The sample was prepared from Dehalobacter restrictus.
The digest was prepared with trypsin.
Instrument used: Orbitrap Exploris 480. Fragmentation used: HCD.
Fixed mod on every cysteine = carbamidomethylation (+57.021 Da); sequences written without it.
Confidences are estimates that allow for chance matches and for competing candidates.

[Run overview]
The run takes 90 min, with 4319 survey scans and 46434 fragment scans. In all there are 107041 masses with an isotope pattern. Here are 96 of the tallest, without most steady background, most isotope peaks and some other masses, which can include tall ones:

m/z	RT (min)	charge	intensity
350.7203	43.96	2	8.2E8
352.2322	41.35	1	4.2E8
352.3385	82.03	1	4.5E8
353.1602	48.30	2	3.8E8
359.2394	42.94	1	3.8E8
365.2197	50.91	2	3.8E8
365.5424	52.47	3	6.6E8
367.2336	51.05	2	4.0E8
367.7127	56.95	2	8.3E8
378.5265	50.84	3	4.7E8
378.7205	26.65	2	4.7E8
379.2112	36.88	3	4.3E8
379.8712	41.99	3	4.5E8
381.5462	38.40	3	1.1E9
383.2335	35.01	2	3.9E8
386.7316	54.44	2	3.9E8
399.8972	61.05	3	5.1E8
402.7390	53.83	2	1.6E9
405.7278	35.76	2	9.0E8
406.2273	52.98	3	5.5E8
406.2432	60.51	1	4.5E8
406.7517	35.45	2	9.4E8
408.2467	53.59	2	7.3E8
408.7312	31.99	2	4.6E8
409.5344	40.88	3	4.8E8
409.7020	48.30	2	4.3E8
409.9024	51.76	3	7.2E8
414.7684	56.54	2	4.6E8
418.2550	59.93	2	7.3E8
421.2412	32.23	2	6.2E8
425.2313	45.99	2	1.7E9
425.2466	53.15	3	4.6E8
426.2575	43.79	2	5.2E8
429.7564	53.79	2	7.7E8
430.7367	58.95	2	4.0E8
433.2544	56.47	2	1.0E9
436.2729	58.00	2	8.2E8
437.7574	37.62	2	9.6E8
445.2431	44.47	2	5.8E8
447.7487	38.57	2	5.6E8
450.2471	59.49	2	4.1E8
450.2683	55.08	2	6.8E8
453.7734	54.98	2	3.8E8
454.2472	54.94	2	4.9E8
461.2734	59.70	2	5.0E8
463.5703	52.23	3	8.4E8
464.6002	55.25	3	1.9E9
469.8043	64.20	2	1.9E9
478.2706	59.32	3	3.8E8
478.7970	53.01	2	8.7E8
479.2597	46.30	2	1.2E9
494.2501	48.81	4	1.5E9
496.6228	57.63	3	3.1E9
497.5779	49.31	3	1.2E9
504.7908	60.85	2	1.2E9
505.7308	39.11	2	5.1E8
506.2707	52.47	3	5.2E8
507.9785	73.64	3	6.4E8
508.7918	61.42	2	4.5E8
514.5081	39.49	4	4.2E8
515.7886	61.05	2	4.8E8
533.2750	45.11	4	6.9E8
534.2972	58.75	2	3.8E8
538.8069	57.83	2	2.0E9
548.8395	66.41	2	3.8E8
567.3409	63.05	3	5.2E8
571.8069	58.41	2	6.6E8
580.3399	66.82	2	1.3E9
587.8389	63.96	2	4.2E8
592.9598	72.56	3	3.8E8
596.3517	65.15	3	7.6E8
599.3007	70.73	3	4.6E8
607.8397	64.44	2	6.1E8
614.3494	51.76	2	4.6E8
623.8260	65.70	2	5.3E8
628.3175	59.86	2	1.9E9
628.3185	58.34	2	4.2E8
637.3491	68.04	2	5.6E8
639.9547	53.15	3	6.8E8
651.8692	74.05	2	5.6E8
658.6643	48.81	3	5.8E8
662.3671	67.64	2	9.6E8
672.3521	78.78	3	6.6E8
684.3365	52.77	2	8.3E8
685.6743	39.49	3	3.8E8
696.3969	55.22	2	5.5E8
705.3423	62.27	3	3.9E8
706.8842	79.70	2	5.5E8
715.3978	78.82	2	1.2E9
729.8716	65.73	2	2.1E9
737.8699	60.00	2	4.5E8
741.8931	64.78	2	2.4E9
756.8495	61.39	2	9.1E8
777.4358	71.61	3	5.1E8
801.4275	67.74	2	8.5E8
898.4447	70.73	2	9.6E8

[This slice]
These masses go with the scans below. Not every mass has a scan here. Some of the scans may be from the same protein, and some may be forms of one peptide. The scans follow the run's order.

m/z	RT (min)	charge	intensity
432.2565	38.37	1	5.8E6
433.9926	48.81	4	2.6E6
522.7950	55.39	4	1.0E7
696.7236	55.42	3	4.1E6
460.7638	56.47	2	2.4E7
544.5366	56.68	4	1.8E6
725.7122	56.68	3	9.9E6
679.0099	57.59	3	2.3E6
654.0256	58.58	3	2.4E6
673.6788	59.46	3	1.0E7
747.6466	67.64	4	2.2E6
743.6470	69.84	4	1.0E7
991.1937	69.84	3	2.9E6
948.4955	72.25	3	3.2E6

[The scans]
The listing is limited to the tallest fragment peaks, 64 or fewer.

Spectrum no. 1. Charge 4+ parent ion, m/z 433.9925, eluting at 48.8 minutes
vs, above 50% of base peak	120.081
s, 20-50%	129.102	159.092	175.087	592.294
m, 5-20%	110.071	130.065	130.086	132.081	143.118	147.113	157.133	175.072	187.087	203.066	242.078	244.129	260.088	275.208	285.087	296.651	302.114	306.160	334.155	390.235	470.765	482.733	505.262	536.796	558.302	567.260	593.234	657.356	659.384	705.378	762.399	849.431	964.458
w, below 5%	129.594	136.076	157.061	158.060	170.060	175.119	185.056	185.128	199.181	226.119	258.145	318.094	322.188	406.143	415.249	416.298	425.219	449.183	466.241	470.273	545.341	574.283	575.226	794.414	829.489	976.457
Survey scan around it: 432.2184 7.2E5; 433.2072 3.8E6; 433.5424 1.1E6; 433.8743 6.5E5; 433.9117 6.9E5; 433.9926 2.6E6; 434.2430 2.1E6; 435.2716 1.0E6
Peak assignments: 147.113 (y1+); 416.298 (y3+); 545.341 (y4+); 659.384 (y5+); 829.489 (y7+); 415.249 (y7++); 129.102 (y1-H2O+); 130.086 (y1-NH3+); 470.273 (y8-H2O++); 470.765 (y8-NH3++); 185.056 (b2-NH3+); 110.071 (imm. H)
Possible identities:
1. NSQHPVIQGINELRK [0.90]

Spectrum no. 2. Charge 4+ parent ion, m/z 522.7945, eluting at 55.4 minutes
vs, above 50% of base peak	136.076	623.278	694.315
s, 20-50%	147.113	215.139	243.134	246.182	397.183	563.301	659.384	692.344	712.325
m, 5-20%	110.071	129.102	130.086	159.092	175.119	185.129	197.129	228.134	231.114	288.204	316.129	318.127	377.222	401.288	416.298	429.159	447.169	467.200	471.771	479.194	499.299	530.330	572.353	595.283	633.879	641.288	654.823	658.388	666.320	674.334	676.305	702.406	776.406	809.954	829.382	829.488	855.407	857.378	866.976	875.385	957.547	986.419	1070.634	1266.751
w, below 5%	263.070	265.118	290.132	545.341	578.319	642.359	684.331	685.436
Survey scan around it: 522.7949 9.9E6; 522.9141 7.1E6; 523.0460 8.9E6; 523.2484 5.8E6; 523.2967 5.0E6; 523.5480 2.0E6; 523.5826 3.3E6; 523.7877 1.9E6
Against scan 1, this peptide measures about 355.21 Da heavier. The peaks in common include that scan's y1+, y3+, y4+, y5+ and y7+.
Peak assignments: 147.113 (y1+); 416.298 (y3+); 545.341 (y4+); 659.384 (y5+); 829.488 (y7+); 957.547 (y8+); 1070.634 (y9+); 1266.751 (y11+); 633.879 (y11++); 702.406 (y12++); 809.954 (y14++); 866.976 (y15++); 578.319 (y15+++); 243.134 (b2+); 129.102 (y1-H2O+); 130.086 (y1-NH3+); 642.359 (y5-NH3+); 215.139 (a2+); 467.200 (internal NSQH); 110.071 (imm. H)
Possible identities:
1. LEINSQHPVIQGINELRK [0.99]

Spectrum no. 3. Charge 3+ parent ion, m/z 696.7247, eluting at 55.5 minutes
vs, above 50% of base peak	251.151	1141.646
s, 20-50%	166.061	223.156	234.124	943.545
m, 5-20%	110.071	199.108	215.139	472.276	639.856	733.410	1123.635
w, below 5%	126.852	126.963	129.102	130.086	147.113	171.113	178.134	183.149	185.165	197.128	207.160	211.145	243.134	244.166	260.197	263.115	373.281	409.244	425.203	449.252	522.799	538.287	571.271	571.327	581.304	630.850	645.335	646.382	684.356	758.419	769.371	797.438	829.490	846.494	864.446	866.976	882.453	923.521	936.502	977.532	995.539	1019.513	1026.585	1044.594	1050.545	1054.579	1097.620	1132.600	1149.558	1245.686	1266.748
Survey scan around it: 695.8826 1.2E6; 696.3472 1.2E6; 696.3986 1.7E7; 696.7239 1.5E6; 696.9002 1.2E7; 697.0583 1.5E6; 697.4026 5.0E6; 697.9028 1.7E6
Same neutral mass as scan 2, in a different charge state and at about the same time. The peaks in common include scan 2's b2+, y1+, y7+, y11+ and y15++.
Peak assignments: 147.113 (y1+); 829.490 (y7+); 1266.748 (y11+); 866.976 (y15++); 923.521 (y16++); 243.134 (b2+); 129.102 (y1-H2O+); 130.086 (y1-NH3+); 215.139 (a2+); 110.071 (imm. H)
Possible identities:
1. LEINSQHPVIQGINELRK [0.70]

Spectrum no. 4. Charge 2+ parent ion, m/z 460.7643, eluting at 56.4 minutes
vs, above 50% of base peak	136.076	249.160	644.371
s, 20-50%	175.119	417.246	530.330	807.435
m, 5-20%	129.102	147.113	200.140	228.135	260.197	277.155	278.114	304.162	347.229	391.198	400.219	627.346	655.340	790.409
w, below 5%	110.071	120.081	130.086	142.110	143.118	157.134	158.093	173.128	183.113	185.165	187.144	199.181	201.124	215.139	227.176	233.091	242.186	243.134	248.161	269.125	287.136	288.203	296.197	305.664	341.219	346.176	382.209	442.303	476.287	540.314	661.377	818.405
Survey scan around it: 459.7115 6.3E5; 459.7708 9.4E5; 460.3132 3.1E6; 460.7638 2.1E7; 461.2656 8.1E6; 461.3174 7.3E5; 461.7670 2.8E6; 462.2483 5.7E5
Peak assignments: 175.119 (y1+); 304.162 (y2+); 417.246 (y3+); 530.330 (y4+); 644.371 (y5+); 807.435 (y6+); 277.155 (b2+); 391.198 (b3+); 158.093 (y1-NH3+); 287.136 (y2-NH3+); 400.219 (y3-NH3+); 627.346 (y5-NH3+); 790.409 (y6-NH3+); 249.160 (a2+); 199.181 (internal IL-CO); 200.140 (internal NI-CO); 215.139 (internal LE-CO); 227.176 (internal IL); 228.135 (internal NI); 243.134 (internal LE); 278.114 (internal YN); 341.219 (internal NIL); 136.076 (imm. Y)
Possible identities:
1. LYNILER [0.99]

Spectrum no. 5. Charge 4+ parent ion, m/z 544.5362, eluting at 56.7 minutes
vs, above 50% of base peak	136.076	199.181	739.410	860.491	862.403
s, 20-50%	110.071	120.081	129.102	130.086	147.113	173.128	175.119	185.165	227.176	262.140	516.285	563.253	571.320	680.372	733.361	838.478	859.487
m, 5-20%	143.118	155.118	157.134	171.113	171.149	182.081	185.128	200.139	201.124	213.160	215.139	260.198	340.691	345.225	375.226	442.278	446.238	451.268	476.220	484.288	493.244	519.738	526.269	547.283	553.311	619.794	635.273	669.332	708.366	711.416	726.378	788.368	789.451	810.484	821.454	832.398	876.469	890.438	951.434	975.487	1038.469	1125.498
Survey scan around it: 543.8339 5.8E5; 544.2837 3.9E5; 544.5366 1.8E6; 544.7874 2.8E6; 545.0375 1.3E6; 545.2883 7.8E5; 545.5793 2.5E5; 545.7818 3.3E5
Peak assignments: 147.113 (y1+); 493.244 (y4+); 788.368 (y7+); 951.434 (y8+); 476.220 (y8++); 1038.469 (y9+); 519.738 (y9++); 1125.498 (y10+); 563.253 (y10++); 619.794 (y11++); 669.332 (y12++); 484.288 (b4+); 571.320 (b5+); 739.410 (b7+); 838.478 (b8+); 129.102 (y1-H2O+); 130.086 (y1-NH3+); 553.311 (b5-H2O+); 821.454 (b8-NH3+); 711.416 (a7+); 810.484 (a8+); 110.071 (imm. H); 136.076 (imm. Y)
Possible identities:
1. RLVDSPAVVLSSYGTHSMQK [0.99]

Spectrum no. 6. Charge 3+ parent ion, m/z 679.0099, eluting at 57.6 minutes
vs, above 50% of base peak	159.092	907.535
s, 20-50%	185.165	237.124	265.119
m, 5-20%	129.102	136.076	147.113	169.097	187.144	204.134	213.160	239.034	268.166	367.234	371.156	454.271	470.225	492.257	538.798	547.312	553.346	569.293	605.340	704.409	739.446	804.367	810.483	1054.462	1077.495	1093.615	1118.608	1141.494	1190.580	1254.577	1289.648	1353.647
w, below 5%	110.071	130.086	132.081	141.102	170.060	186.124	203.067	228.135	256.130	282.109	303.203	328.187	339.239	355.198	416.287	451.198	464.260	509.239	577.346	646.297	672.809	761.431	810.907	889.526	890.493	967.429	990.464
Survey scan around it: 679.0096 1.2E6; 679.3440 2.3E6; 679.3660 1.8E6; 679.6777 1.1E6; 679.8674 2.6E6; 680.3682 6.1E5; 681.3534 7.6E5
Peak assignments: 147.113 (y1+); 509.239 (y4+); 646.297 (y5+); 804.367 (y7+); 967.429 (y8+); 1054.462 (y9+); 1141.494 (y10+); 1254.577 (y11+); 1353.647 (y12+); 810.907 (y15++); 213.160 (b2+); 328.187 (b3+); 129.102 (y1-H2O+); 130.086 (y1-NH3+); 990.464 (y9-CH4SO+); 1077.495 (y10-CH4SO+); 1190.580 (y11-CH4SO+); 1289.648 (y12-CH4SO+); 185.165 (a2+); 256.130 (internal SPA); 268.166 (internal PAV); 355.198 (internal SPAV); 367.234 (internal PAVV); 371.156 (internal DSPA); 110.071 (imm. H); 136.076 (imm. Y)
Possible identities:
1. LVDSPAVVLSSYGTHSM(+15.99)QK [0.99]
Apparently also in the isolation window: TYWPASVHLVGK [z=2] - 204.134 (y2+); 265.119 (b2+); 303.203 (y3+); 416.287 (y4+); 451.198 (b3+); 553.346 (y5+); 739.446 (y7+); 810.483 (y8+); 907.535 (y9+); 1093.615 (y10+)

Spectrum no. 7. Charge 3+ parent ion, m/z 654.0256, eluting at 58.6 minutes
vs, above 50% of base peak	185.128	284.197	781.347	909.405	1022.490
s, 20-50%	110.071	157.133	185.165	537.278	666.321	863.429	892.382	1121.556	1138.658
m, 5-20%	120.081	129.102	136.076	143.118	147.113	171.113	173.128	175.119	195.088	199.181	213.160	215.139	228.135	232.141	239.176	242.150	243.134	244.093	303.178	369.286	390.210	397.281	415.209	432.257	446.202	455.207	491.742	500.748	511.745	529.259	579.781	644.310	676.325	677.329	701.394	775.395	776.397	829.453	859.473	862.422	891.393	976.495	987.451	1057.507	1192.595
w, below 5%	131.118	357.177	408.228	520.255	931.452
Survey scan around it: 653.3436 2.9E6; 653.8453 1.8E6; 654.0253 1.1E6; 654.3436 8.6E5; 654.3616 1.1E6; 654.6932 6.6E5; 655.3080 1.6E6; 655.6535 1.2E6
Against scan 2, the neutral mass is about 128.09 Da lighter. The peaks in common include that scan's b2+. Moved by the same mass: scan 2's y7+ to 701.394 (y6+ here), y8+ to 829.453 (y7+ here), y11+ to 1138.658 (y10+ here).
Peak assignments: 175.119 (y1+); 701.394 (y6+); 829.453 (y7+); 1138.658 (y10+); 859.473 (y15++); 243.134 (b2+); 215.139 (a2+); 110.071 (imm. H)
Possible identities:
1. LEINSQHPVIQGINELR [0.70]

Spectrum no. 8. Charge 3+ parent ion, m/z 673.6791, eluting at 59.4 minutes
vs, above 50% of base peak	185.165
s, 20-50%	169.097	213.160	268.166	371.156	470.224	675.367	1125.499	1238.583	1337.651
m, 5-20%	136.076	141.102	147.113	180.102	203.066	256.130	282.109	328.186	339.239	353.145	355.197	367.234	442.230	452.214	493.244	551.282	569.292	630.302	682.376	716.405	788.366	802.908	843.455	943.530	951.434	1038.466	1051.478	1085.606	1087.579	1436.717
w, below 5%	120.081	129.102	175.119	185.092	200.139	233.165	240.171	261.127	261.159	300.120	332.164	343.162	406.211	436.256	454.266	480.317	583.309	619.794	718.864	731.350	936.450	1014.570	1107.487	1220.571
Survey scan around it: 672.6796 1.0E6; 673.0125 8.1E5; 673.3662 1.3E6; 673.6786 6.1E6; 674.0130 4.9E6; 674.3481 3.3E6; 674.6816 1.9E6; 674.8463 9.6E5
Relative to scan 6, the neutral mass is about 15.99 Da lighter. Shared peaks include that scan's b2+, b3+ and y1+. Shifted by that mass: scan 6's y4+ to 493.244, y5+ to 630.302, y7+ to 788.366, y8+ to 951.434, y9+ to 1038.466.
Peak assignments: 147.113 (y1+); 406.211 (y3+); 493.244 (y4+); 630.302 (y5+); 731.350 (y6+); 788.366 (y7+); 951.434 (y8+); 1038.466 (y9+); 1125.499 (y10+); 1238.583 (y11+); 619.794 (y11++); 1337.651 (y12+); 1436.717 (y13+); 718.864 (y13++); 802.908 (y15++); 213.160 (b2+); 328.186 (b3+); 583.309 (b6+); 682.376 (b7+); 129.102 (y1-H2O+); 1107.487 (y10-H2O+); 1220.571 (y11-H2O+); 185.165 (a2+); 141.102 (internal PA-CO); 169.097 (internal PA); 185.092 (internal SP); 203.066 (internal DS); 256.130 (internal SPA); 268.166 (internal PAV); 282.109 (internal DSP-H2O); 300.120 (internal DSP); 355.197 (internal SPAV); 367.234 (internal PAVV); 371.156 (internal DSPA); 480.317 (internal PAVVL); 136.076 (imm. Y)
Possible identities:
1. LVDSPAVVLSSYGTHSMQK [0.99]

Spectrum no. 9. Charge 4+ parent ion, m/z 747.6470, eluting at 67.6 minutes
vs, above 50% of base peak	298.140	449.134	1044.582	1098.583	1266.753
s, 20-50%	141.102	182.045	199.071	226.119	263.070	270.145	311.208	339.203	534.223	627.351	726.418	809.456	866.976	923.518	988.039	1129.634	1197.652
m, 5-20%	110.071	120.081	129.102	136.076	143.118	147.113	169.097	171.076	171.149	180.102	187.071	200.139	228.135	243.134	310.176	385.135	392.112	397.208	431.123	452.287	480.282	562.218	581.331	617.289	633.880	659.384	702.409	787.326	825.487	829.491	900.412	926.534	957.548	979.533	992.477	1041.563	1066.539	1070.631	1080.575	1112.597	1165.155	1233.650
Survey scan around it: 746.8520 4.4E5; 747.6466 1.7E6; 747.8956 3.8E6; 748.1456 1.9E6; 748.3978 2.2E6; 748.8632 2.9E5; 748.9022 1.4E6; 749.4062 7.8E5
Compared with scan 2, this peptide measures about 899.41 Da heavier. The peaks in common include scan 2's y5+, y7+, y8+, y9+, y11+, y11++, y12++ and y15++.
Peak assignments: 147.113 (y1+); 659.384 (y5+); 829.491 (y7+); 957.548 (y8+); 1070.631 (y9+); 1266.753 (y11+); 633.880 (y11++); 702.409 (y12++); 866.976 (y15++); 923.518 (y16++); 988.039 (y17++); 1044.582 (y18++); 1129.634 (y20++); 1165.155 (y21++); 809.456 (y22+++); 263.070 (b2+); 392.112 (b3+); 449.134 (b4+); 562.218 (b5+); 787.326 (b8+); 900.412 (b9+); 129.102 (y1-H2O+); 200.139 (y3-NH3++); 979.533 (y17-NH3++); 199.071 (b2-CH4SO+); 385.135 (b4-CH4SO+); 431.123 (b4-H2O+); 534.223 (a5+); 141.102 (internal PA-CO); 169.097 (internal PA); 187.071 (internal EG); 226.119 (internal PAG); 228.135 (internal IN); 243.134 (internal LE); 339.203 (internal GIPA); 397.208 (internal EGIP); 452.287 (internal PAGIL); 581.331 (internal PAGILE); 110.071 (imm. H)
Possible identities:
1. DM(+15.99)EGIPAGILEINSQHPVIQGINELRK [0.99]

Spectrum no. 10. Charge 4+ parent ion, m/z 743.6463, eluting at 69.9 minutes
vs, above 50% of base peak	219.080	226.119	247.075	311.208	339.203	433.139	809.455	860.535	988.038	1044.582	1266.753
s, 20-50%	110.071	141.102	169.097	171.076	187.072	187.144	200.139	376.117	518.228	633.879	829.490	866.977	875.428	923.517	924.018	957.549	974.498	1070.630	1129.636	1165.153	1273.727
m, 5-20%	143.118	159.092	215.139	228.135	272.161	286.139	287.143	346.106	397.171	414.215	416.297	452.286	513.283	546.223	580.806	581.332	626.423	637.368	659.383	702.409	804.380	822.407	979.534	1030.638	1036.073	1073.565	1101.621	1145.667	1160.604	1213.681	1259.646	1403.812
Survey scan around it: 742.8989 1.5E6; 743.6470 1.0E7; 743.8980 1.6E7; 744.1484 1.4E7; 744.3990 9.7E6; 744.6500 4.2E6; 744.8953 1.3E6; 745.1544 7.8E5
Relative to scan 9, this peptide measures about 16.00 Da lighter. Recurring here: that scan's y12++, y15++, y16++, y17++, y18++, y20++, y21++ and y22+++. Shifted by that mass: that scan's b2+ to 247.075, b3+ to 376.117, b4+ to 433.139, b5+ to 546.223.
Peak assignments: 416.297 (y3+); 659.383 (y5+); 829.490 (y7+); 957.549 (y8+); 1070.630 (y9+); 1266.753 (y11+); 633.879 (y11++); 1403.812 (y12+); 702.409 (y12++); 866.977 (y15++); 923.517 (y16++); 988.038 (y17++); 1044.582 (y18++); 1129.636 (y20++); 1165.153 (y21++); 1213.681 (y22++); 809.455 (y22+++); 247.075 (b2+); 376.117 (b3+); 433.139 (b4+); 546.223 (b5+); 200.139 (y3-NH3++); 979.534 (y17-NH3++); 1036.073 (y18-NH3++); 219.080 (a2+); 518.228 (a5+); 141.102 (internal PA-CO); 169.097 (internal PA); 187.072 (internal EG); 226.119 (internal PAG); 228.135 (internal IN); 339.203 (internal GIPA); 452.286 (internal PAGIL); 581.332 (internal PAGILE); 110.071 (imm. H); 924.018 (y16++ iso1)
Possible identities:
1. DMEGIPAGILEINSQHPVIQGINELRK [0.99]

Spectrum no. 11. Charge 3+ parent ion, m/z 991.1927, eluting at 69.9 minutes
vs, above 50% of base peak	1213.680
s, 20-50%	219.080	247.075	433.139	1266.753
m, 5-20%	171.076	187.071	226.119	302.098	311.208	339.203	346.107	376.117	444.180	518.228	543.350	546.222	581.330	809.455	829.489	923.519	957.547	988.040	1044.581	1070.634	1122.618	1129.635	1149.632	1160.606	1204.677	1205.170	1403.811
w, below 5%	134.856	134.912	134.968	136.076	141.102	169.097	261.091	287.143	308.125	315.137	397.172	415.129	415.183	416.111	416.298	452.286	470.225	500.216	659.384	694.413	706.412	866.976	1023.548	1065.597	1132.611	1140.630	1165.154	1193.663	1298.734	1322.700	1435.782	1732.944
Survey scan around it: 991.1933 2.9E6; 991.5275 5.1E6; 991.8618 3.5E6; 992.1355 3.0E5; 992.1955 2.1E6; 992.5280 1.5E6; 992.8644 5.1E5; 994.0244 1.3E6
The same neutral mass as scan 10, at another charge and at about the same time. Recurring here: scan 10's y12+, y15++, y16++, y17++, y18++, y20++, y21++ and y22++.
Peak assignments: 416.298 (y3+); 659.384 (y5+); 829.489 (y7+); 957.547 (y8+); 1070.634 (y9+); 1266.753 (y11+); 1403.811 (y12+); 1732.944 (y15+); 866.976 (y15++); 923.519 (y16++); 988.040 (y17++); 1044.581 (y18++); 1129.635 (y20++); 1165.154 (y21++); 1213.680 (y22++); 1298.734 (y24++); 247.075 (b2+); 376.117 (b3+); 433.139 (b4+); 546.222 (b5+); 1204.677 (y22-H2O++); 1205.170 (y22-NH3++); 415.129 (b4-H2O+); 219.080 (a2+); 518.228 (a5+); 141.102 (internal PA-CO); 169.097 (internal PA); 187.071 (internal EG); 226.119 (internal PAG); 261.091 (internal ME); 339.203 (internal GIPA); 452.286 (internal PAGIL); 581.330 (internal PAGILE)
Possible identities:
1. DMEGIPAGILEINSQHPVIQGINELRK [0.99]

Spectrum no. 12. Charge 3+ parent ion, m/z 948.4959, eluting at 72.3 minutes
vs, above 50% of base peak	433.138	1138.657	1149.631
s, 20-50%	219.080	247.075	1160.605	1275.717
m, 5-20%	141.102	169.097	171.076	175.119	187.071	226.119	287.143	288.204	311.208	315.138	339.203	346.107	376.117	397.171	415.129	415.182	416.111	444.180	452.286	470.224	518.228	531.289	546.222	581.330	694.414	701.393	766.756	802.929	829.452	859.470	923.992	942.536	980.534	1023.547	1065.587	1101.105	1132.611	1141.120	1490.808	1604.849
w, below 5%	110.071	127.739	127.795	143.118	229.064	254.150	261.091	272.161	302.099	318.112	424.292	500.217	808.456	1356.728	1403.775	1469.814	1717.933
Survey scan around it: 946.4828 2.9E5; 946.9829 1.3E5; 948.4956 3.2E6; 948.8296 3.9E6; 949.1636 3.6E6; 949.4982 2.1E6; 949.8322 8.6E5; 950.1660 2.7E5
Compared with scan 10, the neutral mass is about 128.09 Da lighter. Shared peaks include scan 10's b2+, b3+, b4+ and b5+. Moved by the same mass: that scan's y3+ to 288.204 (y2+ here), y5+ to 531.289 (y4+ here), y7+ to 701.393 (y6+ here), y8+ to 829.452 (y7+ here), y9+ to 942.536 (y8+ here).
Peak assignments: 175.119 (y1+); 288.204 (y2+); 531.289 (y4+); 701.393 (y6+); 829.452 (y7+); 942.536 (y8+); 1138.657 (y10+); 1275.717 (y11+); 1403.775 (y12+); 1490.808 (y13+); 1604.849 (y14+); 802.929 (y14++); 1717.933 (y15+); 859.470 (y15++); 923.992 (y16++); 980.534 (y17++); 1065.587 (y19++); 1101.105 (y20++); 1149.631 (y21++); 247.075 (b2+); 376.117 (b3+); 433.138 (b4+); 546.222 (b5+); 1141.120 (y21-NH3++); 229.064 (b2-H2O+); 415.129 (b4-H2O+); 219.080 (a2+); 518.228 (a5+); 141.102 (internal PA-CO); 169.097 (internal PA); 187.071 (internal EG); 226.119 (internal PAG); 261.091 (internal ME); 318.112 (internal MEG); 339.203 (internal GIPA); 452.286 (internal PAGIL); 581.330 (internal PAGILE); 110.071 (imm. H)
Possible identities:
1. DMEGIPAGILEINSQHPVIQGINELR [0.99]

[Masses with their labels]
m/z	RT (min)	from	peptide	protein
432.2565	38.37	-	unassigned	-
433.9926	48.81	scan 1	NSQHPVIQGINELRK	htpG
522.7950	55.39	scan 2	LEINSQHPVIQGINELRK	htpG
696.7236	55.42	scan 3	LEINSQHPVIQGINELRK (uncertain)	htpG, if the peptide is right
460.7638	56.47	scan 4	LYNILER	htpG
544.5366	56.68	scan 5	RLVDSPAVVLSSYGTHSMQK	htpG
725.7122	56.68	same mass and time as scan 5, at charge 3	RLVDSPAVVLSSYGTHSMQK	htpG
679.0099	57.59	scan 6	LVDSPAVVLSSYGTHSM(+15.99)QK	htpG
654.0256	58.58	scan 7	LEINSQHPVIQGINELR (uncertain)	htpG, if the peptide is right
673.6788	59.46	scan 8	LVDSPAVVLSSYGTHSMQK	htpG
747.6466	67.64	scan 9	DM(+15.99)EGIPAGILEINSQHPVIQGINELRK	htpG
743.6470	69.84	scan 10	DMEGIPAGILEINSQHPVIQGINELRK	htpG
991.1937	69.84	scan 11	DMEGIPAGILEINSQHPVIQGINELRK	htpG
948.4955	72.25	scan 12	DMEGIPAGILEINSQHPVIQGINELR	htpG

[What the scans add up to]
- Scans 1, 2, 4, 5, 6, 8, 9, 10, 11 and 12: 7 peptides of Chaperone protein HtpG (htpG, A0A857DKR0). These scans cover residues 527-546, 554-580 and 614-620 of its 625 residues. Scans 3 and 7 may belong here too.